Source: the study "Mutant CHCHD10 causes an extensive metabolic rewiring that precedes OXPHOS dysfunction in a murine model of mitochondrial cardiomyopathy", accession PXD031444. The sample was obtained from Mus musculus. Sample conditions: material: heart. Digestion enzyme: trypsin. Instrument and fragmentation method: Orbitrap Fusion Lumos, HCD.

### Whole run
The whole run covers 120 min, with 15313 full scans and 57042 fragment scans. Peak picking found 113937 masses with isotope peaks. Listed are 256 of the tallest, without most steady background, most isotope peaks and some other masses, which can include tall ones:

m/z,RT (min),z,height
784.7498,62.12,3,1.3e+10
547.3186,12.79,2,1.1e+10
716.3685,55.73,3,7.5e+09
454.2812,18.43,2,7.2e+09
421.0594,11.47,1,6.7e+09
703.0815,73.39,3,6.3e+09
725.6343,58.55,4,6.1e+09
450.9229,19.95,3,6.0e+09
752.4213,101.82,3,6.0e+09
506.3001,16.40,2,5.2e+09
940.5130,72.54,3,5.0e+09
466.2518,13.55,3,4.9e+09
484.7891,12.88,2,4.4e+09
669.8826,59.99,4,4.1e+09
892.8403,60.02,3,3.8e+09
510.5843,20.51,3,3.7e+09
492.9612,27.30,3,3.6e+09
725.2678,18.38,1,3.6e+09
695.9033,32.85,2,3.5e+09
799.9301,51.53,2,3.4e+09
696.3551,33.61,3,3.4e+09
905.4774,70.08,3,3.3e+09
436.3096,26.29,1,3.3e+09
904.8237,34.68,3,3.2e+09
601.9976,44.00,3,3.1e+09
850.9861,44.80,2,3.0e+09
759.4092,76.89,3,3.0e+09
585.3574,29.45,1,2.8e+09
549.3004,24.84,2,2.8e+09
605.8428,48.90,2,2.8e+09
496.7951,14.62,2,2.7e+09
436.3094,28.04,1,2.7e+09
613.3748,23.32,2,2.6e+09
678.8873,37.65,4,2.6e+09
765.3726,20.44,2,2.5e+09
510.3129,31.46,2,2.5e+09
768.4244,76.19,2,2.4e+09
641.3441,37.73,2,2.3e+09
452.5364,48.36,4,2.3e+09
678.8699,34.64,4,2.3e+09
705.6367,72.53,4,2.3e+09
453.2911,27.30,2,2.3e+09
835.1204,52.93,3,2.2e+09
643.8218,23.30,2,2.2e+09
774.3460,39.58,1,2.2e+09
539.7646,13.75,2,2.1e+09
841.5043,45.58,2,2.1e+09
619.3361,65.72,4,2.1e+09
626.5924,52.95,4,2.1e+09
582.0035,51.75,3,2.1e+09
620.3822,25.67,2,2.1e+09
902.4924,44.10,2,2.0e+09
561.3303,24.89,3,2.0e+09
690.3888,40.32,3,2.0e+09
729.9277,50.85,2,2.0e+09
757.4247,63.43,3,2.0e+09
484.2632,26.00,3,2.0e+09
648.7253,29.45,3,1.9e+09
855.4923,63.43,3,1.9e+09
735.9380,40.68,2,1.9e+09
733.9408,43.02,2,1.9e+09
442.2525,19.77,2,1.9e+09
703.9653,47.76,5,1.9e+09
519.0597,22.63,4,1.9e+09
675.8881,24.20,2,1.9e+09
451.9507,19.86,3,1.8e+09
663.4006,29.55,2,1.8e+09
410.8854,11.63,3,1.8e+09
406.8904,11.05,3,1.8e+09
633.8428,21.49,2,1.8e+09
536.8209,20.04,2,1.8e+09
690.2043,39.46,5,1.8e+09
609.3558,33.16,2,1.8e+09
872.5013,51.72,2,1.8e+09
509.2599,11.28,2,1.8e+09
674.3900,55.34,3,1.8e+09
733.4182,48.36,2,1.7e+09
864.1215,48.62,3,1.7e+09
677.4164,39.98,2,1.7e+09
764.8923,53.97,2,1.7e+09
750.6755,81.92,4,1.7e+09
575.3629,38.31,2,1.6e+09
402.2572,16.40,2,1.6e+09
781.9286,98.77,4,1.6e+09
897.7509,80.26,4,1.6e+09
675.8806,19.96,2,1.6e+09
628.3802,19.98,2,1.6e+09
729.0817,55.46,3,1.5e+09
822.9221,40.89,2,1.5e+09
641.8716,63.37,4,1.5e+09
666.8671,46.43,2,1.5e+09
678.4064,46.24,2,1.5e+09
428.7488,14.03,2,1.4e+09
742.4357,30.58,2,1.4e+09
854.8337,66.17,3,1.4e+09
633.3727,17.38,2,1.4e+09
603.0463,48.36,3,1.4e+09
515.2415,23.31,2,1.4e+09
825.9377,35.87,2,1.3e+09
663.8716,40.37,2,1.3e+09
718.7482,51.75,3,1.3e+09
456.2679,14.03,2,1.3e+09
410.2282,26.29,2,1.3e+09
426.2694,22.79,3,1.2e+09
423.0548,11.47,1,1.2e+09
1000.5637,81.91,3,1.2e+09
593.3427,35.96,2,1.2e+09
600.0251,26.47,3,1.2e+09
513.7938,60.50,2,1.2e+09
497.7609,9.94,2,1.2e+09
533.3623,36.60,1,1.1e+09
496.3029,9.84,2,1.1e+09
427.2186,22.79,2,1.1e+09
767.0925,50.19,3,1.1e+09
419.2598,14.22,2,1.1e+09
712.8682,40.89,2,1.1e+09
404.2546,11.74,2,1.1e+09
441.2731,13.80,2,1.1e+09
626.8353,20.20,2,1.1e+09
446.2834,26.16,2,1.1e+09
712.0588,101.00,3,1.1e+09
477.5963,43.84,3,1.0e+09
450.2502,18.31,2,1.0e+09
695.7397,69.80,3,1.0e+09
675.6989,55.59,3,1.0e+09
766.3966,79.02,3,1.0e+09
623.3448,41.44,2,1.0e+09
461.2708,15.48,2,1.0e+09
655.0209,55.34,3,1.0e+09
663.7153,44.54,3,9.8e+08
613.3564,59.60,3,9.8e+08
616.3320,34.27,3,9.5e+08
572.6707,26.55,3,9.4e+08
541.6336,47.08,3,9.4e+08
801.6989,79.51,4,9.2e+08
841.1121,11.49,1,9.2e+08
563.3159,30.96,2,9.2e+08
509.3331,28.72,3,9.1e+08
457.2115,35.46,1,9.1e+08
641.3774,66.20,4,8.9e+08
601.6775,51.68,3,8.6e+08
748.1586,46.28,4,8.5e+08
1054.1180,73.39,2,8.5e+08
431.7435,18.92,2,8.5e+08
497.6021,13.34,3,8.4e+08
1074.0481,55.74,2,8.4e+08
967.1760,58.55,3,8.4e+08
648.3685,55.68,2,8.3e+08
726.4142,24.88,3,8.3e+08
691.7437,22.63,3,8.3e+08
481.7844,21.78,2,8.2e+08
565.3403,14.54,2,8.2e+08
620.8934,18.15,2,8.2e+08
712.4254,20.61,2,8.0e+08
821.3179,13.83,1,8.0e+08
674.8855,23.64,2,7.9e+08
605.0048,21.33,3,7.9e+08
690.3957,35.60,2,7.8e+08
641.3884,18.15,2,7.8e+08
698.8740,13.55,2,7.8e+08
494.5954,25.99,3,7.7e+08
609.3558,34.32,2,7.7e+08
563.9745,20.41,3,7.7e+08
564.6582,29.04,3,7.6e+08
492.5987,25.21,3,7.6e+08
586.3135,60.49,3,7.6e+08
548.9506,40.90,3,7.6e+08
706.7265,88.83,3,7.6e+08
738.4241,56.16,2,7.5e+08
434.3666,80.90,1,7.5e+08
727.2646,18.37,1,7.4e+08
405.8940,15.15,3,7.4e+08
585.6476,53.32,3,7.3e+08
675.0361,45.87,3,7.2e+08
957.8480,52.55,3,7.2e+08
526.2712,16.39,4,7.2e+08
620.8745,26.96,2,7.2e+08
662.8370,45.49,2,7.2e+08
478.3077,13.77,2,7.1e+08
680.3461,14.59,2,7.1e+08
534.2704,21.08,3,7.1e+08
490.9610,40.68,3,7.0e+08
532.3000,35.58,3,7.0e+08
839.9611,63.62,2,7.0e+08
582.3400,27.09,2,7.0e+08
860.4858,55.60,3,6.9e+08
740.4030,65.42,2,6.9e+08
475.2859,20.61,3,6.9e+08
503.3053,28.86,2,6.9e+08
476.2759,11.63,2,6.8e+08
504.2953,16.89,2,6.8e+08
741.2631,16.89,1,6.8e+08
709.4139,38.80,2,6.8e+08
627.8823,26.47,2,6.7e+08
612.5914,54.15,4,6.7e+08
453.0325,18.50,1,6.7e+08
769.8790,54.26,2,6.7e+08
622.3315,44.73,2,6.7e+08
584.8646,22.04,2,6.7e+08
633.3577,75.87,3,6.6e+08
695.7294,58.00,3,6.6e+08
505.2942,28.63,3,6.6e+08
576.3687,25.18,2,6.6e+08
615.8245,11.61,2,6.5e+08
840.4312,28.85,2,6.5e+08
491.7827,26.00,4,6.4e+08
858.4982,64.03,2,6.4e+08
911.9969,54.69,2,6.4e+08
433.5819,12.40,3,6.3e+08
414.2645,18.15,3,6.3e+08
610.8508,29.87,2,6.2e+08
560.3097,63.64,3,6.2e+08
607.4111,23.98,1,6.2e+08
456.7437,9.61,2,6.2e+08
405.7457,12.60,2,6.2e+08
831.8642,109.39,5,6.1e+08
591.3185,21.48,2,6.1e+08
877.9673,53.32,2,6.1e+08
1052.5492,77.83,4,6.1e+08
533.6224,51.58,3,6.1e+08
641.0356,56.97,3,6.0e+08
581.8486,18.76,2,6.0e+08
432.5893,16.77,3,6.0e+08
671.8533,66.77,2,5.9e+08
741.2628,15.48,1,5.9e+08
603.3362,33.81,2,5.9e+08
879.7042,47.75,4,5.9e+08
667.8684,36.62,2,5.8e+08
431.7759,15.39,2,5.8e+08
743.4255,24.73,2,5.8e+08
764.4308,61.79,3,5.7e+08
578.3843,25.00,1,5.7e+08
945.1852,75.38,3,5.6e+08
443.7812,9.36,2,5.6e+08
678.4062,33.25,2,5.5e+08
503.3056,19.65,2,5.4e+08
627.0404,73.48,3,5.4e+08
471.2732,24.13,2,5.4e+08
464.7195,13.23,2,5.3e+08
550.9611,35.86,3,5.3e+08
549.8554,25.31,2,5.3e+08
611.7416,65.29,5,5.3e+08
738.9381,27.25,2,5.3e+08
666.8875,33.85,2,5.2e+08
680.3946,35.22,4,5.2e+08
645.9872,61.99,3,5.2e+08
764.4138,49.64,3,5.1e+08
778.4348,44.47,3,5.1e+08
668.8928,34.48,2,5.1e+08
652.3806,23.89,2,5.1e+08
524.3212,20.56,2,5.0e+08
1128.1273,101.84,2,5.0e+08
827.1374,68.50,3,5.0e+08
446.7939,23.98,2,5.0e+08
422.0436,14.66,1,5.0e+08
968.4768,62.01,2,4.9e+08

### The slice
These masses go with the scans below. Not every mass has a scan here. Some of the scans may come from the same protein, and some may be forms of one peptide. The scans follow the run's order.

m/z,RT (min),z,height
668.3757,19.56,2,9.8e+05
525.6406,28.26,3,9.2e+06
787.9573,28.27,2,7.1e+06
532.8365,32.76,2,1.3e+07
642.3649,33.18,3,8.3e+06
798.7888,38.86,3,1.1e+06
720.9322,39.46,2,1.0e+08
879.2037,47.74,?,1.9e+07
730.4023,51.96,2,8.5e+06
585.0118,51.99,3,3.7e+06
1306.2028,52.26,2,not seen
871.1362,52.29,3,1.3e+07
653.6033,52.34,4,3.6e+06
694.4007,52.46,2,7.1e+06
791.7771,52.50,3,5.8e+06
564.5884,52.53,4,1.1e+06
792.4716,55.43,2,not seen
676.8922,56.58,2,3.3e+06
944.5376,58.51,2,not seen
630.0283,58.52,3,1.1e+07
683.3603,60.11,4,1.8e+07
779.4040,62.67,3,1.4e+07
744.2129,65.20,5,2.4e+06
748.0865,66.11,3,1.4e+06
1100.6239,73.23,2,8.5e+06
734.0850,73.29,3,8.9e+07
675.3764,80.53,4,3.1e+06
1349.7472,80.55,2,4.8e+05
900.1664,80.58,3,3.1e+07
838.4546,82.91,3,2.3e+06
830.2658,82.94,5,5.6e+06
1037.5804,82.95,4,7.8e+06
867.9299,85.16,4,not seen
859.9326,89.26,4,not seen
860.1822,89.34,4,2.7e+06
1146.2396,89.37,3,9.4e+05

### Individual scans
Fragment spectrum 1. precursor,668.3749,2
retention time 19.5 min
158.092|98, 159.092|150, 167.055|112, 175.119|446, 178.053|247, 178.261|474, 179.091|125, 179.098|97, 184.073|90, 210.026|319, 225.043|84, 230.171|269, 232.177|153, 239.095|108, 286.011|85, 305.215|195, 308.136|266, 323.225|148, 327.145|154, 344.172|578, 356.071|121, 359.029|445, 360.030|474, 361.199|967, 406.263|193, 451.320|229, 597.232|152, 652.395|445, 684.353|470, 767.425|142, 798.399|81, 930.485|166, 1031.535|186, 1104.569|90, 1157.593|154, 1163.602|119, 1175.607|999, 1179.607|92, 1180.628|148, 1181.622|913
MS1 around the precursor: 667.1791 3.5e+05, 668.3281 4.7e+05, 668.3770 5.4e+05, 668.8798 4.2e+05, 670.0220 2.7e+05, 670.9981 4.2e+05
Matches:
* [TMTpro]-TYDGGSK[TMTpro], probability 0.98
Protein: Titin (Ttn, A2ASS6)
Identified fragments:
mz,ion
305.215,cleaved tag
406.263,b1
451.320,y1
652.395,y4
684.353,b3
767.425,y5
798.399,b5
930.485,y6

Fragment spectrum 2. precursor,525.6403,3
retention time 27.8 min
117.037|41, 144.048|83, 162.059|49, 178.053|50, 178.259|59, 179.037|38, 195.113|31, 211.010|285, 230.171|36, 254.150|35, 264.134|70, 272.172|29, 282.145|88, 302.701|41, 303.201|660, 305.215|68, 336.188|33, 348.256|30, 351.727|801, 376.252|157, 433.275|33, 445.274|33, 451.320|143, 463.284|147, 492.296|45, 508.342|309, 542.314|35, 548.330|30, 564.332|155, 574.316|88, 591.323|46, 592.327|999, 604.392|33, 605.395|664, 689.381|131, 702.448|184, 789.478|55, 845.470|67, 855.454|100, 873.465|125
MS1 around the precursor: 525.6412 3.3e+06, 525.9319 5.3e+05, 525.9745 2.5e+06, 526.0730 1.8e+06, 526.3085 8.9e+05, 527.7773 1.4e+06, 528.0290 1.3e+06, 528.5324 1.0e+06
Matches:
* [TMTpro]-ASEPPSPPGK[TMTpro], probability 0.99
Protein: Titin (Ttn, A2ASS6)
Identified fragments:
mz,ion
195.113,PP internal
264.134,PPS-18 internal
282.145,PPS internal
303.201,y3^2
305.215,cleaved tag
348.256,a1
351.727,y4^2
376.252,b1
445.274,b2-18
451.320,y1
463.284,b2
492.296,y7^2
508.342,y2
564.332,a3
574.316,b3-18
591.323,y9-18^2
592.327,b3
605.395,y3
689.381,b4
702.448,y4
789.478,y5
845.470,a6
855.454,b6-18
873.465,b6

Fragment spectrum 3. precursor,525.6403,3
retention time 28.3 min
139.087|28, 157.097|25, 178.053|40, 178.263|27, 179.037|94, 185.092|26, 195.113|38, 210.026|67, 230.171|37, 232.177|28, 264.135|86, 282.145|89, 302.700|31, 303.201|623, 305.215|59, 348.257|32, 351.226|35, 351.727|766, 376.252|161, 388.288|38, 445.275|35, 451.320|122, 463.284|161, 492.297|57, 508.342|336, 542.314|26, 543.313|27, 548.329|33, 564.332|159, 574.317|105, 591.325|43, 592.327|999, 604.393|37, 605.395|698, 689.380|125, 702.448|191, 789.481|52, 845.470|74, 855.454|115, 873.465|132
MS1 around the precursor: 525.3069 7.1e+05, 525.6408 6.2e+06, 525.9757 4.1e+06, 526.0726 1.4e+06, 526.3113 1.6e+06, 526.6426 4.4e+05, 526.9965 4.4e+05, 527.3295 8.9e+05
Same precursor as scan 2. Recurring here: scan 2's y1, y2, y3, y3^2, y4, y4^2, y5 and y7^2.
Matches:
* [TMTpro]-ASEPPSPPGK[TMTpro], probability 0.99
Protein: Titin (Ttn, A2ASS6)
Identified fragments:
mz,ion
157.097,PS-28 internal
185.092,PS internal
195.113,PP internal
264.135,PPS-18 internal
282.145,PPS internal
303.201,y3^2
305.215,cleaved tag
348.257,a1
351.727,y4^2
376.252,b1
445.275,b2-18
451.320,y1
463.284,b2
492.297,y7^2
508.342,y2
564.332,a3
574.317,b3-18
591.325,y9-18^2
592.327,b3
605.395,y3
689.380,b4
702.448,y4
789.481,y5
845.470,a6
855.454,b6-18
873.465,b6

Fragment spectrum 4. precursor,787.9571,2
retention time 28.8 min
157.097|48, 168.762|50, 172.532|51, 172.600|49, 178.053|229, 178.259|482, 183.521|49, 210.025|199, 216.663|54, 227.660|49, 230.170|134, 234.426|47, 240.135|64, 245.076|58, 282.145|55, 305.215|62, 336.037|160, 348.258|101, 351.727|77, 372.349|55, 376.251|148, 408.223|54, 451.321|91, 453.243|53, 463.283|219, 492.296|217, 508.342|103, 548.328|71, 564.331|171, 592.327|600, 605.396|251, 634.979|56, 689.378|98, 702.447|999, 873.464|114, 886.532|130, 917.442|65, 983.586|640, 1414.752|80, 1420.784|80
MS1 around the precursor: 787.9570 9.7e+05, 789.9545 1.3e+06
Same neutral mass as scan 2, at another charge. Recurring here: that scan's b3, b4, b6, y1, y2, y3, y4 and y7^2.
Matches:
* [TMTpro]-ASEPPSPPGK[TMTpro], probability 0.99
Protein: Titin (Ttn, A2ASS6)
Identified fragments:
mz,ion
282.145,PPS internal
305.215,cleaved tag
348.258,a1
376.251,b1
451.321,y1
463.283,b2
492.296,y7^2
508.342,y2
564.331,a3
592.327,b3
605.396,y3
689.378,b4
702.447,y4
873.464,b6
886.532,y6
983.586,y7

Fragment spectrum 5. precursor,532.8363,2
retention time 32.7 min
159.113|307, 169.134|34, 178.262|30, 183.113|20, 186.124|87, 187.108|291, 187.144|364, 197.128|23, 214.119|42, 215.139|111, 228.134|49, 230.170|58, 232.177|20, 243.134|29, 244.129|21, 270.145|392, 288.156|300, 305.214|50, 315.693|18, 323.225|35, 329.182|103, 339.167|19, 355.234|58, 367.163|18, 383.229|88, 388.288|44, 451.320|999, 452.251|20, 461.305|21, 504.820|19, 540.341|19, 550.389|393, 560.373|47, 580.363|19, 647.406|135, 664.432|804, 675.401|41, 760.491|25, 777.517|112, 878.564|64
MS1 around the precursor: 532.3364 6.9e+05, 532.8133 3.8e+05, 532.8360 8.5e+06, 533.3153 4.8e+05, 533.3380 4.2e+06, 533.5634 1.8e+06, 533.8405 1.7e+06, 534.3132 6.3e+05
Matches:
* SVTINVK[TMTpro], probability 0.99
Protein: Titin (Ttn, A2ASS6)
Identified fragments:
mz,ion
159.113,a2
186.124,NV-28 internal
187.108,b2
187.144,TI-28 internal
197.128,TI-18 internal
214.119,NV internal
215.139,TI internal
228.134,IN internal
270.145,b3-18
288.156,b3
305.214,cleaved tag
329.182,TIN internal
383.229,b4-18
451.320,y1
550.389,y2
647.406,y3-17
664.432,y3
760.491,y4-17
777.517,y4
878.564,y5

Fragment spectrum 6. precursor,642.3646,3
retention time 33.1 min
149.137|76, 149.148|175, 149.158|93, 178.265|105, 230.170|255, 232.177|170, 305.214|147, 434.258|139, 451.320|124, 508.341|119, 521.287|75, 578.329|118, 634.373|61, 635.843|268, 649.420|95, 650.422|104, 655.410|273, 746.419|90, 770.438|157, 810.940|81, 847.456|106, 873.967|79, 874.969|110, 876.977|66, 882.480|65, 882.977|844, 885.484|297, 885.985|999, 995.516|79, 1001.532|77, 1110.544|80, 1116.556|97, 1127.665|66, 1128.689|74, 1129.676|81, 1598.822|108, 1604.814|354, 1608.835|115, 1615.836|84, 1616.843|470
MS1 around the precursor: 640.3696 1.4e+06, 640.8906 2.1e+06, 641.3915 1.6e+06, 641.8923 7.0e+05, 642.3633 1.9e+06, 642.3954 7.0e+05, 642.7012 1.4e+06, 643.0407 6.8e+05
Matches:
* [TMTpro]-ESSK[TMTpro]DDFGK[TMTpro], probability 0.99
Protein: Titin (Ttn, A2ASS6)
Identified fragments:
mz,ion
305.214,cleaved tag
434.258,b1
451.320,y1
508.341,y2
521.287,b2
578.329,b5^2
635.843,b6^2
655.410,y3
746.419,y8^2
770.438,y4

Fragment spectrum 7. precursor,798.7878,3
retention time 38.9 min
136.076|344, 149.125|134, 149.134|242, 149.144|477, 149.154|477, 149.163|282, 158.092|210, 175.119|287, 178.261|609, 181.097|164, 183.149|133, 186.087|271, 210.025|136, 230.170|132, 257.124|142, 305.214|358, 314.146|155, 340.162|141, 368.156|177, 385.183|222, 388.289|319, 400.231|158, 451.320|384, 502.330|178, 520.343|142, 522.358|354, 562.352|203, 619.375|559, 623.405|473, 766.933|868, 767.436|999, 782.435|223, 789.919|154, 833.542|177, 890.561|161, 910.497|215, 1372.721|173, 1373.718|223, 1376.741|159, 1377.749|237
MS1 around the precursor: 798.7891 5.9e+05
Matches:
* NAAGAISK[TMTpro]PSDSTGPITAK[TMTpro], probability 0.99
Protein: Titin (Ttn, A2ASS6)
Identified fragments:
mz,ion
158.092,a2
186.087,b2
257.124,b3
305.214,cleaved tag
314.146,b4
368.156,b5-17
385.183,b5
451.320,y1
522.358,y2
623.405,y3
833.542,y5
890.561,y6
1377.749,y11

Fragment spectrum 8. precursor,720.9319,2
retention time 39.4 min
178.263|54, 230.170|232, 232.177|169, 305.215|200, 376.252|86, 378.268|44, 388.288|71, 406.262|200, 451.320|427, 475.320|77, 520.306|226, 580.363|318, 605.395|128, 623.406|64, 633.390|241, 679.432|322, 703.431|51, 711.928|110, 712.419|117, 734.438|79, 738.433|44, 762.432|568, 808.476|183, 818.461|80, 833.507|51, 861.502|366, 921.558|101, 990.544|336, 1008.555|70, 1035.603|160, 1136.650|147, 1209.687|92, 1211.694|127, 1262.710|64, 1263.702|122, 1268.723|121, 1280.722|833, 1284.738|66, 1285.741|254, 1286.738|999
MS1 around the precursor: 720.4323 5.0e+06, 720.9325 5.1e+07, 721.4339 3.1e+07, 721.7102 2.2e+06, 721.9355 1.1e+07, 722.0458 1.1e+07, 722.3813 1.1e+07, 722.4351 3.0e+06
Matches:
* [TMTpro]-TNLEVEK[TMTpro], probability 0.99
Protein: Titin (Ttn, A2ASS6)
Identified fragments:
mz,ion
305.215,cleaved tag
378.268,a1
406.262,b1
451.320,y1
520.306,b2
580.363,y2
605.395,a3
633.390,b3
679.432,y3
711.928,precursor-18^2
712.419,precursor-17^2
734.438,a4
762.432,b4
808.476,y4
833.507,a5
861.502,b5
921.558,y5
990.544,b6
1035.603,y6

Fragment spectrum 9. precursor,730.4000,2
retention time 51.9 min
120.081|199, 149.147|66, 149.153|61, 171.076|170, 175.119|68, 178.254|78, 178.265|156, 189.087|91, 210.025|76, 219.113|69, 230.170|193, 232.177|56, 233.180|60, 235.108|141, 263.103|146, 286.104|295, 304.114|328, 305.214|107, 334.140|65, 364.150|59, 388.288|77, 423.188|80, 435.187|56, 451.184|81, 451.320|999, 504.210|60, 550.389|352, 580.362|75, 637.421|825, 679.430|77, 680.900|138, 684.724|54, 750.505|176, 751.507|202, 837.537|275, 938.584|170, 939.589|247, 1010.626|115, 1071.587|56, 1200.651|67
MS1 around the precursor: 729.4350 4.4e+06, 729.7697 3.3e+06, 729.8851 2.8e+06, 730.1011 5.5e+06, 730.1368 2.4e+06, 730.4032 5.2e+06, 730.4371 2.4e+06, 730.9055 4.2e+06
Matches:
* STDFATSLSVK[TMTpro], probability 0.99
Protein: Titin (Ttn, A2ASS6)
Identified fragments:
mz,ion
120.081,Imm-F
171.076,b2-18
189.087,b2
219.113,FA internal
235.108,DF-28 internal
263.103,DF internal
286.104,b3-18
304.114,b3
305.214,cleaved tag
334.140,DFA internal
364.150,TDF internal
423.188,a4
435.187,TDFA internal
451.184,b4
451.320,y1
504.210,b5-18
550.389,y2
637.421,y3
750.505,y4
837.537,y5
938.584,y6

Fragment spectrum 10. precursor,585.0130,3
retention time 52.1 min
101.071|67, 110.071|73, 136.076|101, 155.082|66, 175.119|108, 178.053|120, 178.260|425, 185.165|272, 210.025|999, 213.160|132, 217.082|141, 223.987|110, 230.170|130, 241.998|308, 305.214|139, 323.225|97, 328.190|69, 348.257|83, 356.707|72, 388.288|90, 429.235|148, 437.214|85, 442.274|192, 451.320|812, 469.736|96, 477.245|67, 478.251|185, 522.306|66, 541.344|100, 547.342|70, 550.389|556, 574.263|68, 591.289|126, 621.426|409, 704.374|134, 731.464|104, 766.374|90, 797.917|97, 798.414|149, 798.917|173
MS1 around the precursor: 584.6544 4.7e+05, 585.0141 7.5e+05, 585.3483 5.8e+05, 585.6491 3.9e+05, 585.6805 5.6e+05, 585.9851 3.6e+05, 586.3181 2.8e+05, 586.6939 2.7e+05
Matches:
* VLDTPGPPQNLAVK[TMTpro], probability 0.90
Protein: Titin (Ttn, A2ASS6)
Identified fragments:
mz,ion
101.071,Imm-Q
185.165,a2
213.160,b2
305.214,cleaved tag
328.190,b3
429.235,b4
437.214,PPQN internal
451.320,y1
477.245,PGPPQ internal
550.389,y2
591.289,PGPPQN internal
621.426,y3

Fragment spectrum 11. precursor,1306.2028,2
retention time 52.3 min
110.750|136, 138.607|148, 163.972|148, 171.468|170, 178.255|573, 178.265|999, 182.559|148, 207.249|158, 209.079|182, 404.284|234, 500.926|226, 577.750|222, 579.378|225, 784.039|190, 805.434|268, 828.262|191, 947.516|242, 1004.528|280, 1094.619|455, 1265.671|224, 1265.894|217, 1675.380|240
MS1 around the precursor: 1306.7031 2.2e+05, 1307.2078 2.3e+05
Matches:
* [TMTpro]-VSAENAAGLSEPSPPSAYQK[TMTpro], probability 0.90
Protein: Titin (Ttn, A2ASS6)
Identified fragments:
mz,ion
404.284,b1
579.378,y2
805.434,b5
947.516,b7
1004.528,b8
1094.619,y7

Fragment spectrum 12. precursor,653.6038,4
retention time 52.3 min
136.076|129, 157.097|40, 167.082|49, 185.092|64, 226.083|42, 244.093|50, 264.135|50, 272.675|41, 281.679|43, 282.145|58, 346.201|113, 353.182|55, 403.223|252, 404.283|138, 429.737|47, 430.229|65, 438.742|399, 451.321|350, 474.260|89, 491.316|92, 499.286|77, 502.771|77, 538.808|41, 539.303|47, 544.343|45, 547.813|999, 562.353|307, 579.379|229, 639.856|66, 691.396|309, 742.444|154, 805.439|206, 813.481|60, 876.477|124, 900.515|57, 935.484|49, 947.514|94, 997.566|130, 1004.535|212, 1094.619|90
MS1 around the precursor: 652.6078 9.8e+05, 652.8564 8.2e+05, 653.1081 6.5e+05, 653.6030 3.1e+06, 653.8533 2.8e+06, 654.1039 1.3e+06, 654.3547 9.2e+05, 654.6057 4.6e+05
Same neutral mass as scan 11, in a different charge state and at about the same time. Recurring here: that scan's b1, b5, b7, b8, y2 and y7.
Matches:
* [TMTpro]-VSAENAAGLSEPSPPSAYQK[TMTpro], probability 0.99
Protein: Titin (Ttn, A2ASS6)
Identified fragments:
mz,ion
136.076,Imm-Y
157.097,PS-28 internal
167.082,PS-18 internal
185.092,PS internal
226.083,EN-18 internal
244.093,EN internal
264.135,PSP-18 internal
281.679,y2-17^2
282.145,PSP internal
353.182,PPSA internal
404.283,b1
451.321,y1
491.316,b2
499.286,y6^2
538.808,y7-18^2
539.303,y7-17^2
544.343,b3-18
547.813,y7^2
562.353,b3
579.379,y2
639.856,y9^2
691.396,b4
742.444,y3
805.439,b5
813.481,y4
876.477,b6
900.515,y5
947.514,b7
997.566,y6
1004.535,b8
1094.619,y7

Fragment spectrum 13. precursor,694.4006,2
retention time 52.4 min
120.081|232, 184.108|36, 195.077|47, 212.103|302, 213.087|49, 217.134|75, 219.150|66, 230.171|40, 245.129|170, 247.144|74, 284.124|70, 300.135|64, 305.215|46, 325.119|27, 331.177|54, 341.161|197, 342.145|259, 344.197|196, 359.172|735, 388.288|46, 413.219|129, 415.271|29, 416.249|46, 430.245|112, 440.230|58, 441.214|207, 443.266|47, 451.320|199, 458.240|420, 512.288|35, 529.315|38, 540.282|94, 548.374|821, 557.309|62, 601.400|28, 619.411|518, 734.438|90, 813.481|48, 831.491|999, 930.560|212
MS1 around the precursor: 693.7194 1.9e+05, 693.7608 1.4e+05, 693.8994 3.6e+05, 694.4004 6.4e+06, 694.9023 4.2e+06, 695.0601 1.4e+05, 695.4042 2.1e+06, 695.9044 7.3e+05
Matches:
* NPFVVPDAPK[TMTpro], probability 0.99
Protein: Titin (Ttn, A2ASS6)
Identified fragments:
mz,ion
120.081,Imm-F
184.108,a2
195.077,b2-17
212.103,b2
213.087,PD internal
217.134,PF-28 internal
219.150,FV-28 internal
245.129,PF internal
247.144,FV internal
284.124,PDA internal
305.215,cleaved tag
331.177,a3
341.161,b3-18
342.145,b3-17
344.197,PFV internal
359.172,b3
416.249,y5^2
430.245,a4
440.230,b4-18
441.214,b4-17
443.266,PFVV internal
451.320,y1
458.240,b4
529.315,a5
540.282,b5-17
548.374,y2
557.309,b5
601.400,y3-18
619.411,y3
734.438,y4
813.481,y5-18
831.491,y5
930.560,y6

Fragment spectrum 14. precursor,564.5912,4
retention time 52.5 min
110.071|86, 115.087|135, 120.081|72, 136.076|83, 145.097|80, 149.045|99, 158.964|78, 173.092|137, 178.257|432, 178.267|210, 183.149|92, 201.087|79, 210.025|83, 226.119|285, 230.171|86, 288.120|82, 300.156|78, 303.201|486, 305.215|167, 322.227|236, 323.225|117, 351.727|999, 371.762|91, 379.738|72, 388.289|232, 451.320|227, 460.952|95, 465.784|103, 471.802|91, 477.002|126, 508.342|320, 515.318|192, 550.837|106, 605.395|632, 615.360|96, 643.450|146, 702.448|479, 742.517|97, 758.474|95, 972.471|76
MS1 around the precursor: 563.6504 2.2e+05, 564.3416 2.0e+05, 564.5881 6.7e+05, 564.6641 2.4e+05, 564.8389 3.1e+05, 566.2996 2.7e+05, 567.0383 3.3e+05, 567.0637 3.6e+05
Matches:
* TADPIK[TMTpro]VAEVPQPPGK[TMTpro], probability 0.90
Protein: Titin (Ttn, A2ASS6)
Identified fragments:
mz,ion
145.097,a2
173.092,b2
201.087,AE internal
226.119,PQ internal
288.120,b3
300.156,VAE internal
303.201,y3^2
305.215,cleaved tag
351.727,y4^2
451.320,y1
465.784,b6^2
508.342,y2
515.318,b7^2
550.837,b8^2
605.395,y3
615.360,b9^2
643.450,PIK[TMTpro] internal
702.448,y4
742.517,PIK[TMTpro]V internal
758.474,DPIK[TMTpro] internal

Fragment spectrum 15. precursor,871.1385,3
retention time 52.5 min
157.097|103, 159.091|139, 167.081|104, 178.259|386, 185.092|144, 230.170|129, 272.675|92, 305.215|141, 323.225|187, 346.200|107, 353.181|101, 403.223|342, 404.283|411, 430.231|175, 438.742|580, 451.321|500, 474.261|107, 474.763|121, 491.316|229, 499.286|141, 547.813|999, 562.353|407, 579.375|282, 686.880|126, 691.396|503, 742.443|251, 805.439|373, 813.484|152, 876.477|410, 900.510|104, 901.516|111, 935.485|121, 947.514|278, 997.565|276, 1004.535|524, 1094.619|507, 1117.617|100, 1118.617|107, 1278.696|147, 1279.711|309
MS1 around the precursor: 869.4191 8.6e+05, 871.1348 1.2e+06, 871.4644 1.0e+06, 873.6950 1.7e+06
The same neutral mass as scan 11, at another charge and at about the same time. The peaks in common include that scan's b1, b5, b7, b8, y2 and y7.
Matches:
* [TMTpro]-VSAENAAGLSEPSPPSAYQK[TMTpro], probability 0.99
Protein: Titin (Ttn, A2ASS6)
Identified fragments:
mz,ion
157.097,PS-28 internal
167.081,PS-18 internal
185.092,PS internal
305.215,cleaved tag
353.181,PPSA internal
404.283,b1
451.321,y1
491.316,b2
499.286,y6^2
547.813,y7^2
562.353,b3
579.375,y2
691.396,b4
742.443,y3
805.439,b5
813.484,y4
876.477,b6
900.510,y5
901.516,y5 iso1
947.514,b7
997.565,y6
1004.535,b8
1094.619,y7
1117.617,b9
1118.617,b9 iso1
1278.696,y9

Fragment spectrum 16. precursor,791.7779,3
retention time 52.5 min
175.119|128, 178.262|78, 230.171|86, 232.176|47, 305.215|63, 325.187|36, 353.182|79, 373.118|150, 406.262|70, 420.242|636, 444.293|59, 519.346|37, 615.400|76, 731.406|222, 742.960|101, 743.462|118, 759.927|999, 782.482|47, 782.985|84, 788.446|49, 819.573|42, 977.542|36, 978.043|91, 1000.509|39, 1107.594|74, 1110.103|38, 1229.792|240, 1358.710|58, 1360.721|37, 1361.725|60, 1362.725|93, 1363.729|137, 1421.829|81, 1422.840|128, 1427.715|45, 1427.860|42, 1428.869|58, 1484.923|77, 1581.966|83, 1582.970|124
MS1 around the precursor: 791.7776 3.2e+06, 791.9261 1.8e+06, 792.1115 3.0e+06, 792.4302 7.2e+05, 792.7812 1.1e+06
Matches:
* [TMTpro]-DPC[Carbamidomethyl]DPPGTPEAIIVK[TMTpro]R, probability 0.90
Protein: Titin (Ttn, A2ASS6)
Identified fragments:
mz,ion
175.119,y1
305.215,cleaved tag
353.182,PPGT internal
373.118,PC[Carbamidomethyl]D internal
420.242,b1
615.400,y8^2
742.960,y11^2
743.462,y11^2 iso1
782.482,y12-18^2
782.985,y12-18^2 iso1
819.573,y4
977.542,y15^2
1229.792,y8
1484.923,y11
1581.966,y12
1582.970,y12 iso1

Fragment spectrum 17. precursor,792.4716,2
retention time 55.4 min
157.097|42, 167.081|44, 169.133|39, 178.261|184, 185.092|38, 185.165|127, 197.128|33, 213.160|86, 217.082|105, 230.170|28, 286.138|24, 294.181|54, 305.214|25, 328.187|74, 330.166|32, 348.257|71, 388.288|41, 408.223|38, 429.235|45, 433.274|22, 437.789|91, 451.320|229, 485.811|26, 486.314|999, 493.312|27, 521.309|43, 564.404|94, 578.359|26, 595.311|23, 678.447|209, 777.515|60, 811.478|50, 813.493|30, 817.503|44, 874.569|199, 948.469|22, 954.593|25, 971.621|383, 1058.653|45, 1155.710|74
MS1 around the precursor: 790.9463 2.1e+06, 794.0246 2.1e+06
Matches:
* VLDTPSPPVNLK[TMTpro], probability 0.99
Protein: Titin (Ttn, A2ASS6)
Identified fragments:
mz,ion
157.097,PS-28 internal
167.081,PS-18 internal
169.133,PV-28 internal
185.092,PS internal
185.165,a2
197.128,PV internal
213.160,b2
217.082,DT internal
286.138,TPS internal
294.181,PPV internal
305.214,cleaved tag
328.187,b3
330.166,LDT internal
408.223,PPVN internal
429.235,b4
451.320,y1
486.314,y6^2
521.309,PPVNL internal
564.404,y2
578.359,y8^2
595.311,b6-18
678.447,y3
777.515,y4
874.569,y5
954.593,y6-17
971.621,y6
1058.653,y7
1155.710,y8

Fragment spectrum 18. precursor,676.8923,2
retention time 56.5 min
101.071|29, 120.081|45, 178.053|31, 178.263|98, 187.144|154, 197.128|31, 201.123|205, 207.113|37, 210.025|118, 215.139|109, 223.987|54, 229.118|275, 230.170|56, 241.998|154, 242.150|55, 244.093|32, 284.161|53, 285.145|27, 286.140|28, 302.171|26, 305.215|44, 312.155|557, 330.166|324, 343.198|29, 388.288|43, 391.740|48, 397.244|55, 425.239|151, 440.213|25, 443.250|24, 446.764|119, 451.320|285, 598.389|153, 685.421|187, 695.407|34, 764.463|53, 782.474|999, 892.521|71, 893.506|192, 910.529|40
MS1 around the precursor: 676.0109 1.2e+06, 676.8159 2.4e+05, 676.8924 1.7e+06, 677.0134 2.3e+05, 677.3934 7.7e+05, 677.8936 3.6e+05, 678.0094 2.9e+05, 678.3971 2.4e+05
Matches:
* DLTIQPSFK[TMTpro], probability 0.99
Protein: Titin (Ttn, A2ASS6)
Identified fragments:
mz,ion
101.071,Imm-Q
120.081,Imm-F
187.144,LT-28 internal
197.128,LT-18 internal
201.123,a2
215.139,LT internal
229.118,b2
242.150,IQ internal
302.171,a3
305.215,cleaved tag
312.155,b3-18
330.166,b3
343.198,TIQ internal
391.740,y4^2
425.239,b4-18
443.250,b4
446.764,y5-18^2
451.320,y1
598.389,y2
685.421,y3
764.463,y4-18
782.474,y4
892.521,y5-18
893.506,y5-17
910.529,y5

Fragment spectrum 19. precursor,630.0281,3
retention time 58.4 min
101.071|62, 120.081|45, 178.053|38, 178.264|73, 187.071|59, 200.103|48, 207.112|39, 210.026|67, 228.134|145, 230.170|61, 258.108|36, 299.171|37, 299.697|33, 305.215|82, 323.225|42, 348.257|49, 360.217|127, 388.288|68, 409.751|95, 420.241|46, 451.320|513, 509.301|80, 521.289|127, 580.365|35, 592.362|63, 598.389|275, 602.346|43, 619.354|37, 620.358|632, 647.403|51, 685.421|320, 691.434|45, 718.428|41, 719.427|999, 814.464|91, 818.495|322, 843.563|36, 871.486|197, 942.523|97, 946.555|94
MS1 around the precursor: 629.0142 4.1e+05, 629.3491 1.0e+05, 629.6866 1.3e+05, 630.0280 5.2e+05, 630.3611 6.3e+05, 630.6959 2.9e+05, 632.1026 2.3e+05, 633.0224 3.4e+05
Matches:
* [TMTpro]-DTVVVQAGESFK[TMTpro], probability 0.99
Protein: Titin (Ttn, A2ASS6)
Identified fragments:
mz,ion
101.071,Imm-Q
120.081,Imm-F
187.071,GE internal
200.103,QA internal
228.134,VQ internal
258.108,AGE internal
299.171,VQA internal
299.697,y2^2
305.215,cleaved tag
420.241,b1
451.320,y1
521.289,b2
592.362,a3
598.389,y2
602.346,b3-18
620.358,b3
685.421,y3
691.434,a4
719.427,b4
814.464,y4
818.495,b5
871.486,y5
942.523,y6
946.555,b6

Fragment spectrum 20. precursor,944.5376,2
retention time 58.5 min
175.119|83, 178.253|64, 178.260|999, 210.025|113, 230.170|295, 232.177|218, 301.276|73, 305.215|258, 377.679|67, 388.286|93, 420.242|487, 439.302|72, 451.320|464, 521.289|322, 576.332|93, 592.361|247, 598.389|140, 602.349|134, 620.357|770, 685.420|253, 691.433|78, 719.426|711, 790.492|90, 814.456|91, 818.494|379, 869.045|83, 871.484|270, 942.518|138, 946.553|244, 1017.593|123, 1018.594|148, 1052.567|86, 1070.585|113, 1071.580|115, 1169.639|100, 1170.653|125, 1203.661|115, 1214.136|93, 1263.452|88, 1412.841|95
The same neutral mass as scan 19, at another charge and at about the same time. Shared peaks include that scan's b5, b6, y1, y2, y3, y4, y5 and y6.
Matches:
* [TMTpro]-DTVVVQAGESFK[TMTpro], probability 0.99
Protein: Titin (Ttn, A2ASS6)
Identified fragments:
mz,ion
305.215,cleaved tag
420.242,b1
451.320,y1
521.289,b2
592.361,a3
598.389,y2
602.349,b3-18
620.357,b3
685.420,y3
691.433,a4
719.426,b4
814.456,y4
818.494,b5
871.484,y5
942.518,y6
946.553,b6
1017.593,b7
1018.594,b7 iso1
1052.567,y7-18
1070.585,y7
1071.580,y7 iso1
1169.639,y8
1203.661,b9

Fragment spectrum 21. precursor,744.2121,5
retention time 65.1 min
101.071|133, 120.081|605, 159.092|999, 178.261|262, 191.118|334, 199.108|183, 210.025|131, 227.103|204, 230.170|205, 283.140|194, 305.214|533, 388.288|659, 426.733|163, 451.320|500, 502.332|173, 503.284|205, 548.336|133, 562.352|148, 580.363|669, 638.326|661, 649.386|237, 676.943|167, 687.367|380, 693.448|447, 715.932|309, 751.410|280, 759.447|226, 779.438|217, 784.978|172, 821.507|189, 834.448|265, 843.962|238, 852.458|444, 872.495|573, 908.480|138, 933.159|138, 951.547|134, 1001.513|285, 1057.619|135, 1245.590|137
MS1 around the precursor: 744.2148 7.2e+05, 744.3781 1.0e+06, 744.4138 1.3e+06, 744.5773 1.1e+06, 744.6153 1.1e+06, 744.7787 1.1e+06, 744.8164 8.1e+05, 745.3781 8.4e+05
Matches:
* GRPTPEITWSK[TMTpro]EEGEFTDK[TMTpro]VQIEK[TMTpro], probability 0.99
Protein: Titin (Ttn, A2ASS6)
Identified fragments:
mz,ion
101.071,Imm-Q
120.081,Imm-F
159.092,Imm-W
199.108,PT internal
227.103,PE internal
305.214,cleaved tag
426.733,b8^2
451.320,y1
548.336,DK[TMTpro] internal
562.352,y2-18
580.363,y2
638.326,b6
649.386,SK[TMTpro]E internal
676.943,y6^2
693.448,y3
751.410,b7
779.438,b11^2
784.978,y8^2
821.507,y4
834.448,b8-18
843.962,b12^2
852.458,b8
908.480,b13^2
933.159,b19^3
951.547,y11^2
1001.513,b15^2

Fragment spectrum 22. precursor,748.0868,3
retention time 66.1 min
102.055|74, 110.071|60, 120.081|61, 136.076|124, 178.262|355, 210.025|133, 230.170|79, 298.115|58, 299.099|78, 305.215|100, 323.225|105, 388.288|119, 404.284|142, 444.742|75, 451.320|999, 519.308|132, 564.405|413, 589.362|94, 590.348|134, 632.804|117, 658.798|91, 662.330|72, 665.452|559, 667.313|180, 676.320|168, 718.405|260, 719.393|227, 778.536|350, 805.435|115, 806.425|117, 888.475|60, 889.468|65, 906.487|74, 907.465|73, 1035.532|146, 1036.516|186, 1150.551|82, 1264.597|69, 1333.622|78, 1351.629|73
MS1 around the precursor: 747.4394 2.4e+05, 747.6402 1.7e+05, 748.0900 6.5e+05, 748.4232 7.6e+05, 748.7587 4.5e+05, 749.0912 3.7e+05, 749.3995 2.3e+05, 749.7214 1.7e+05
Matches:
* [TMTpro]-VN[Deamidated]AESTENNSLLTIK[TMTpro], probability 0.95
Protein: Titin (Ttn, A2ASS6)
Identified fragments:
mz,ion
102.055,Imm-E
305.215,cleaved tag
404.284,b1
451.320,y1
519.308,b2
564.405,y2
590.348,b3
665.452,y3
719.393,b4
778.536,y4
806.425,b5
889.468,b6-18
907.465,b6
1036.516,b7
1150.551,b8
1264.597,b9
1333.622,b10-18
1351.629,b10

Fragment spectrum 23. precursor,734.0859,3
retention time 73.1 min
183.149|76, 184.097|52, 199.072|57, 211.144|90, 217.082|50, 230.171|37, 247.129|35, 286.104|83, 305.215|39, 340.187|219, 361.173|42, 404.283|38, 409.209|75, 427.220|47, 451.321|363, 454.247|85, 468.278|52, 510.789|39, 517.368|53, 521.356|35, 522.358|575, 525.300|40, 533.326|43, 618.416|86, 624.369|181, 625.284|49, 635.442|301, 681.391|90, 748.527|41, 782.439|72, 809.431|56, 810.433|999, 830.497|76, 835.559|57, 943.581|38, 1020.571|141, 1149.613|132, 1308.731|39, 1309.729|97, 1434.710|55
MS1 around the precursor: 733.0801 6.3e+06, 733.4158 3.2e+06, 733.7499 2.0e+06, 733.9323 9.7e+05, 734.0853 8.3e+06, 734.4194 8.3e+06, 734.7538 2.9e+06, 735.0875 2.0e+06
Matches:
* [TMTpro]-YGVGEPLESESLIAK[TMTpro], probability 0.99
Protein: Titin (Ttn, A2ASS6)
Identified fragments:
mz,ion
183.149,PL-28 internal
199.072,ES-18 internal
211.144,PL internal
217.082,ES internal
305.215,cleaved tag
340.187,EPL internal
427.220,PLES internal
451.321,y1
468.278,b1
522.358,y2
525.300,b2
618.416,y3-17
624.369,b3
635.442,y3
681.391,b4
748.527,y4
782.439,a5
810.433,b5
835.559,y5
1020.571,b7
1149.613,b8
1434.710,b11-18

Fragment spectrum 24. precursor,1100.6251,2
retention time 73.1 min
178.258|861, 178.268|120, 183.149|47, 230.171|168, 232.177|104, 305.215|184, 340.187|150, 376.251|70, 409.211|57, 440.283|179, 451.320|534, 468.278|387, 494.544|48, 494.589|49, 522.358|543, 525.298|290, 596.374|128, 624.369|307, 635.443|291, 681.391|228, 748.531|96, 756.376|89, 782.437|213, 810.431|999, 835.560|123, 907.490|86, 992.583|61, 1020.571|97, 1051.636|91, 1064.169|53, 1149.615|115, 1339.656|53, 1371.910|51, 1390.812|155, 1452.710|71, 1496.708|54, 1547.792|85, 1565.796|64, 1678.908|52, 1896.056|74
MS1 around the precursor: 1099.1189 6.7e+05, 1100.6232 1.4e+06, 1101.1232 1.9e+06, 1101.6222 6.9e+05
Same neutral mass as scan 23, in a different charge state and at about the same time. The peaks in common include that scan's b5, b7, b8, y1, y2, y3, y4 and y5.
Matches:
* [TMTpro]-YGVGEPLESESLIAK[TMTpro], probability 0.99
Protein: Titin (Ttn, A2ASS6)
Identified fragments:
mz,ion
305.215,cleaved tag
340.187,EPL internal
440.283,a1
451.320,y1
468.278,b1
522.358,y2
525.298,b2
596.374,a3
624.369,b3
635.443,y3
681.391,b4
748.531,y4
782.437,a5
810.431,b5
835.560,y5
907.490,b6
1020.571,b7
1051.636,y7
1149.615,b8
1390.812,y10
1452.710,b11
1547.792,b12-18
1565.796,b12
1678.908,b13

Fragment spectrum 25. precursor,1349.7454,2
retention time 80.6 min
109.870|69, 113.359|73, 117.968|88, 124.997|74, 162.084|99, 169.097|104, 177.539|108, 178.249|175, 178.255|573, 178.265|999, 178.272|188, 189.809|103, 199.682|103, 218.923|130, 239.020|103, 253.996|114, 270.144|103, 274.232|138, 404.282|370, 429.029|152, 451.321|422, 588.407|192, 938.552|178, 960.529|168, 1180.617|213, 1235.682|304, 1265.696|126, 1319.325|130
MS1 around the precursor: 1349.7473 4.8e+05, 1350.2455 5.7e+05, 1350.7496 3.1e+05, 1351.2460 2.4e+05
Matches:
* [TMTpro]-VLAENEYGIGLPAETAESVK[TMTpro], probability 0.90
Protein: Titin (Ttn, A2ASS6)
Identified fragments:
mz,ion
404.282,b1
451.321,y1
588.407,b3
938.552,y6
960.529,b6
1180.617,b8
1235.682,y9

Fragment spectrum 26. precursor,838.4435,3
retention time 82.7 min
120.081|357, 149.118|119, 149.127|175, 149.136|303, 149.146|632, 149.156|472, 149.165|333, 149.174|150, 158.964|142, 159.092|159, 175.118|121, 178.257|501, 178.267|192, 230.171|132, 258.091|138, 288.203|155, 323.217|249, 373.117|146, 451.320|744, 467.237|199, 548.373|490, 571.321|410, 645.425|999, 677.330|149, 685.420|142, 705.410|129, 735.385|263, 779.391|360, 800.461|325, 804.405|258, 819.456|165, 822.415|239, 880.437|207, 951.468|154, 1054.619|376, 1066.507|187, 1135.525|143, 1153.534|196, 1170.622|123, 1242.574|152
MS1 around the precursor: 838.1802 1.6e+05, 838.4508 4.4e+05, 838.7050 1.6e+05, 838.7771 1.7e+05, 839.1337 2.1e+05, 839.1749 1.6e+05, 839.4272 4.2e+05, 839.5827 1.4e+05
Matches:
* [TMTpro]-MDEVTADSVTLSWEPPK[TMTpro], probability 0.99
Protein: Titin (Ttn, A2ASS6)
Identified fragments:
mz,ion
159.092,Imm-W
323.217,y3^2
451.320,y1
548.373,y2
645.425,y3
779.391,b4
880.437,b5
951.468,b6
1066.507,b7
1135.525,b8-18
1153.534,b8

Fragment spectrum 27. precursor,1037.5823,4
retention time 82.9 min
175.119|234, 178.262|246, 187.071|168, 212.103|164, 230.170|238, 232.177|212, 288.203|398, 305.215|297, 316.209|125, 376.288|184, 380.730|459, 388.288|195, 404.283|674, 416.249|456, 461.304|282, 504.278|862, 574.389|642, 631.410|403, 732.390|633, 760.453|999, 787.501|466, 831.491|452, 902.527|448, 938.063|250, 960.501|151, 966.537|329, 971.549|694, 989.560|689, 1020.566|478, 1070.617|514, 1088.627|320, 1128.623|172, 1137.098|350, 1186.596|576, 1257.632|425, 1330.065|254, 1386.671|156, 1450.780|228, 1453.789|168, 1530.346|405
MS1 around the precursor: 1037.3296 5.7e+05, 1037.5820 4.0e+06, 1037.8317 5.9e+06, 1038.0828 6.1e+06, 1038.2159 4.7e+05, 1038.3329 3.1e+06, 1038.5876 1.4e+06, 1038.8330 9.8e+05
Matches:
* [TMTpro]-VGLGEAASVPGTVK[TMTpro]PEDK[TMTpro]LEAPELDLDSELR, probability 0.99
Protein: Titin (Ttn, A2ASS6)
Identified fragments:
mz,ion
175.119,y1
187.071,GE internal
288.203,y2
305.215,cleaved tag
376.288,a1
404.283,b1
461.304,b2
504.278,y4
574.389,b3
631.410,b4
732.390,y6
760.453,b5
787.501,PGTVK[TMTpro] internal
831.491,b6
902.527,b7
938.063,b14^2
960.501,y8
966.537,y14^2
971.549,b8-18
989.560,b8
1020.566,y22^3
1070.617,b9-18
1088.627,b9
1137.098,y17^2
1186.596,y10
1257.632,y11
1386.671,y12
1530.346,y22^2

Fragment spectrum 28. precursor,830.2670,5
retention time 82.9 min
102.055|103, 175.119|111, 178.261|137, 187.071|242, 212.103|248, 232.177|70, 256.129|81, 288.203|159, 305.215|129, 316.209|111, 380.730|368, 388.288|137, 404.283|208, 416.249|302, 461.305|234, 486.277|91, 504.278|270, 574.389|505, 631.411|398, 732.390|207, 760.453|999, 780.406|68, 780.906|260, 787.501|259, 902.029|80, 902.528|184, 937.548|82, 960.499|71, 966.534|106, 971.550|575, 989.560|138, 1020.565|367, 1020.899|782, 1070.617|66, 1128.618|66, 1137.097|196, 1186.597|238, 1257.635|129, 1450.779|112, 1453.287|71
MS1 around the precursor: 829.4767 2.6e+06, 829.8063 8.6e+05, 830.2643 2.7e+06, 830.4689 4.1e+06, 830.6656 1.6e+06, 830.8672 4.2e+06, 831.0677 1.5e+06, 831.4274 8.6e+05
Same neutral mass as scan 27, at another charge and at about the same time. Shared peaks include scan 27's y4, y6, y8, y10, y11, y14^2, y17^2 and y22^3.
Matches:
* [TMTpro]-VGLGEAASVPGTVK[TMTpro]PEDK[TMTpro]LEAPELDLDSELR, probability 0.99
Protein: Titin (Ttn, A2ASS6)
Identified fragments:
mz,ion
102.055,Imm-E
175.119,y1
187.071,GE internal
256.129,PGT internal
288.203,y2
305.215,cleaved tag
404.283,b1
461.305,b2
504.278,y4
574.389,b3
631.411,b4
732.390,y6
760.453,b5
787.501,PGTVK[TMTpro] internal
902.528,b7
960.499,y8
966.534,y14^2
971.550,b8-18
989.560,b8
1020.565,y22^3
1020.899,y22^3 iso1
1070.617,b9-18
1137.097,y17^2
1186.597,y10
1257.635,y11

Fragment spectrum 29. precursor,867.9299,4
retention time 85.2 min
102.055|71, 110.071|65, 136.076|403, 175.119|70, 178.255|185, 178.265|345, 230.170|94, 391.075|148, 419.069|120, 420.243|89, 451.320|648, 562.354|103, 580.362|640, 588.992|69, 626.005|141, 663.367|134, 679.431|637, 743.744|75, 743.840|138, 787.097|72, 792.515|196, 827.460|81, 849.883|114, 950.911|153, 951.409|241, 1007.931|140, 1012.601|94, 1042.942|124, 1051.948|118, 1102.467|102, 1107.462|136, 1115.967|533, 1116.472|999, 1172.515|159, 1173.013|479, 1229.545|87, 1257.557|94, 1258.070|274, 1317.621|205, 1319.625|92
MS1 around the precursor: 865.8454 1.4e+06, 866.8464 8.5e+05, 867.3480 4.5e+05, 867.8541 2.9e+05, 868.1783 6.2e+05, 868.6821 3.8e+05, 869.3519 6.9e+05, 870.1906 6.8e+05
Matches:
* [TMTpro]-DSMTVC[Carbamidomethyl]W[Dioxidation]NRPDSDGGSEIIGYIVEK[TMTpro], probability 0.50
* [TMTpro]-DSM[Dioxidation]TVC[Carbamidomethyl]WNRPDSDGGSEIIGYIVEK[TMTpro], probability 0.35
* other, probability 0.15
These differ only in where the modification sits.
Protein: Titin (Ttn, A2ASS6)
Identified fragments under the best match:
mz,ion
102.055,Imm-E
136.076,Imm-Y
420.243,b1
451.320,y1
562.354,y2-18
580.362,y2
679.431,y3
743.840,b9^2
792.515,y4
849.883,b11^2
950.911,b13^2
951.409,b13^2 iso1
1007.931,b15^2
1012.601,y6
1042.942,b16-17^2
1107.462,b17-17^2
1115.967,b17^2
1116.472,b17^2 iso1
1172.515,b18^2
1257.557,b20^2
1258.070,b20^2 iso1

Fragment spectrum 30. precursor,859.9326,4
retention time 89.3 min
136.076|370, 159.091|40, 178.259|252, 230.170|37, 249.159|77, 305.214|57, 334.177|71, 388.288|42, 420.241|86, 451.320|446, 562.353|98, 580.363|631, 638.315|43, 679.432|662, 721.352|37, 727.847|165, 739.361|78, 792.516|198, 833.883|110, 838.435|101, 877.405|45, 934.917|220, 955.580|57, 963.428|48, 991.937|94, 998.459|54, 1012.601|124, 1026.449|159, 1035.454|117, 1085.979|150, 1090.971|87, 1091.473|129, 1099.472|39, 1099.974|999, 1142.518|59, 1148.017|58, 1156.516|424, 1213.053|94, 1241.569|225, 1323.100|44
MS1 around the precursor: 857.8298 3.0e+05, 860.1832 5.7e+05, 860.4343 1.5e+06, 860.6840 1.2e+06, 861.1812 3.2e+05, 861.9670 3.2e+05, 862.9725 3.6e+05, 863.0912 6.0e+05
Matches:
* [TMTpro]-DSMTVC[Carbamidomethyl]WNRPDSDGGSEIIGYIVEK[TMTpro], probability 0.99
Protein: Titin (Ttn, A2ASS6)
Identified fragments:
mz,ion
136.076,Imm-Y
159.091,Imm-W
305.214,cleaved tag
334.177,IGY internal
420.241,b1
451.320,y1
562.353,y2-18
580.363,y2
638.315,b3
679.432,y3
721.352,b4-18
727.847,b9^2
739.361,b4
792.516,y4
833.883,b11^2
838.435,b5
877.405,b12^2
934.917,b13^2
955.580,y5
963.428,b14^2
991.937,b15^2
998.459,b6
1012.601,y6
1026.449,b16-18^2
1035.454,b16^2
1090.971,b17-18^2
1091.473,b17-18^2 iso1
1099.974,b17^2
1156.516,b18^2
1213.053,b19^2
1241.569,b20^2
1323.100,b21^2

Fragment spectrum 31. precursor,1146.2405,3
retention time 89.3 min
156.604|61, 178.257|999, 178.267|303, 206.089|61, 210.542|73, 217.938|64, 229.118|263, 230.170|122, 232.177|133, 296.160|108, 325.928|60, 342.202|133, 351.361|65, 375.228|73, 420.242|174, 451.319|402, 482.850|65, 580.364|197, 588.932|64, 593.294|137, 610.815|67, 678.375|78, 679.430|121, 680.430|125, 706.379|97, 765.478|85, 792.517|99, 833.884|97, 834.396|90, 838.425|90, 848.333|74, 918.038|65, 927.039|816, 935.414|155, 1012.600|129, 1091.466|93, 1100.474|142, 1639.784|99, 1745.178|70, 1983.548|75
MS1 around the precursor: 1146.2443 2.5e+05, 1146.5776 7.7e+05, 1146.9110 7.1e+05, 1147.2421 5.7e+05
Same neutral mass as scan 30, in a different charge state and at about the same time. Recurring here: that scan's b1, b5, b11^2, y1, y2, y3, y4 and y6.
Matches:
* [TMTpro]-DSMTVC[Carbamidomethyl]WNRPDSDGGSEIIGYIVEK[TMTpro], probability 0.90
Protein: Titin (Ttn, A2ASS6)
Identified fragments:
mz,ion
342.202,IVE internal
420.242,b1
451.319,y1
580.364,y2
679.430,y3
792.517,y4
833.884,b11^2
838.425,b5
1012.600,y6
1091.466,b17-17^2

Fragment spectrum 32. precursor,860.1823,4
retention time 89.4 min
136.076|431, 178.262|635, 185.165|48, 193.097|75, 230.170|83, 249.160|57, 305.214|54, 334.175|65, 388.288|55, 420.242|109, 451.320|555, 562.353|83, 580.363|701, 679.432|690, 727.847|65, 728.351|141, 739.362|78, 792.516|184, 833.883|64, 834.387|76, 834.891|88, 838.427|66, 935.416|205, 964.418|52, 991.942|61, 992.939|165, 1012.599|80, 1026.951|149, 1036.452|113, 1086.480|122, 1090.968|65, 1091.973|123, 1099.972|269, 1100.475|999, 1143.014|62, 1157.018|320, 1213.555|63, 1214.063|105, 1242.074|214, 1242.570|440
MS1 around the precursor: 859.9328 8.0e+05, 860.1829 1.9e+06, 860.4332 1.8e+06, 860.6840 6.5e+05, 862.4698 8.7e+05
Matches:
* [TMTpro]-DSMTVC[Carbamidomethyl]WNRPDSDGGSEIIGYIVEK[TMTpro] isolated at M+1, probability 0.85
* [TMTpro]-DSMTVC[Carbamidomethyl]WN[Deamidated]RPDSDGGSEIIGYIVEK[TMTpro], probability 0.10
Deamidation and a 13C precursor both add about 1 Da.
Protein: Titin (Ttn, A2ASS6)
Identified fragments under the best match:
mz,ion
136.076,Imm-Y
305.214,cleaved tag
334.175,IGY internal
420.242,b1
451.320,y1
562.353,y2-18
580.363,y2
679.432,y3
727.847,b9^2
728.351,b9^2 iso1
739.362,b4
792.516,y4
833.883,b11^2
834.387,b11^2 iso1
834.891,b11^2 iso2
838.427,b5
991.942,b15^2
1012.599,y6
1090.968,b17-18^2
1099.972,b17^2
1100.475,b17^2 iso1

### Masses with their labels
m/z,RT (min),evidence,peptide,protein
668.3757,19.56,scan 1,[TMTpro]-TYDGGSK[TMTpro],Ttn
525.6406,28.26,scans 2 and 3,[TMTpro]-ASEPPSPPGK[TMTpro],Ttn
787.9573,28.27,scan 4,[TMTpro]-ASEPPSPPGK[TMTpro],Ttn
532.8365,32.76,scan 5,SVTINVK[TMTpro],Ttn
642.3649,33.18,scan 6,[TMTpro]-ESSK[TMTpro]DDFGK[TMTpro],Ttn
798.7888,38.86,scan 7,NAAGAISK[TMTpro]PSDSTGPITAK[TMTpro],Ttn
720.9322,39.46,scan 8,[TMTpro]-TNLEVEK[TMTpro],Ttn
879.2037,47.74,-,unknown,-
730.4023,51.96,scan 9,STDFATSLSVK[TMTpro],Ttn
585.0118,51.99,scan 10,VLDTPGPPQNLAVK[TMTpro],Ttn
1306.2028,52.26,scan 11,[TMTpro]-VSAENAAGLSEPSPPSAYQK[TMTpro],Ttn
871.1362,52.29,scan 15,[TMTpro]-VSAENAAGLSEPSPPSAYQK[TMTpro],Ttn
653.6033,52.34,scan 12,[TMTpro]-VSAENAAGLSEPSPPSAYQK[TMTpro],Ttn
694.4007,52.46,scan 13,NPFVVPDAPK[TMTpro],Ttn
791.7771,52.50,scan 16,[TMTpro]-DPC[Carbamidomethyl]DPPGTPEAIIVK[TMTpro]R,Ttn
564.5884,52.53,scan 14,TADPIK[TMTpro]VAEVPQPPGK[TMTpro],Ttn
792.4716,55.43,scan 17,VLDTPSPPVNLK[TMTpro],Ttn
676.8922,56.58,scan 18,DLTIQPSFK[TMTpro],Ttn
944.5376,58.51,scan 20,[TMTpro]-DTVVVQAGESFK[TMTpro],Ttn
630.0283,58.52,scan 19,[TMTpro]-DTVVVQAGESFK[TMTpro],Ttn
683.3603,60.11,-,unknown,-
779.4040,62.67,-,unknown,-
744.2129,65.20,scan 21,GRPTPEITWSK[TMTpro]EEGEFTDK[TMTpro]VQIEK[TMTpro],Ttn
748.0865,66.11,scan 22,[TMTpro]-VN[Deamidated]AESTENNSLLTIK[TMTpro],Ttn
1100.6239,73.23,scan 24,[TMTpro]-YGVGEPLESESLIAK[TMTpro],Ttn
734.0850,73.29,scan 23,[TMTpro]-YGVGEPLESESLIAK[TMTpro],Ttn
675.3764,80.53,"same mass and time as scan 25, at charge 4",[TMTpro]-VLAENEYGIGLPAETAESVK[TMTpro],Ttn
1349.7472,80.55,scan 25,[TMTpro]-VLAENEYGIGLPAETAESVK[TMTpro],Ttn
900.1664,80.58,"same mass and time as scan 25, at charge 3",[TMTpro]-VLAENEYGIGLPAETAESVK[TMTpro],Ttn
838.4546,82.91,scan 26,[TMTpro]-MDEVTADSVTLSWEPPK[TMTpro],Ttn
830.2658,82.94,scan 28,[TMTpro]-VGLGEAASVPGTVK[TMTpro]PEDK[TMTpro]LEAPELDLDSELR,Ttn
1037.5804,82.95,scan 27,[TMTpro]-VGLGEAASVPGTVK[TMTpro]PEDK[TMTpro]LEAPELDLDSELR,Ttn
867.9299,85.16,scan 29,[TMTpro]-DSMTVC[Carbamidomethyl]W[Dioxidation]NRPDSDGGSEIIGYIVEK[TMTpro] (site uncertain),Ttn
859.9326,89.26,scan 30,[TMTpro]-DSMTVC[Carbamidomethyl]WNRPDSDGGSEIIGYIVEK[TMTpro],Ttn
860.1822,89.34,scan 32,[TMTpro]-DSMTVC[Carbamidomethyl]WNRPDSDGGSEIIGYIVEK[TMTpro] isolated at M+1,Ttn
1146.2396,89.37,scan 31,[TMTpro]-DSMTVC[Carbamidomethyl]WNRPDSDGGSEIIGYIVEK[TMTpro],Ttn

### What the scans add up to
- Scans 1, 2, 3, 4, 5, 6, 7, 8, 9, 10, 11, 12, 13, 14, 15, 16, 17, 18, 19, 20, 21, 22, 23, 24, 25, 26, 27, 28, 29, 30, 31 and 32: 22 peptides of Titin (Ttn, A2ASS6). These scans cover residues 23814-23833, 23983-23997, 24039-24055, 24252-24258, 24340-24351, 24383-24393, 24415-24421, 24506-24530, 24600-24619, 24685-24691, 24819-24830, 24910-24925, 25308-25323, 25388-25406, 25622-25646, 25790-25820, 25839-25862, 25901-25914, 25998-26007, 26096-26104 and 26162-26170 of its 35213 residues.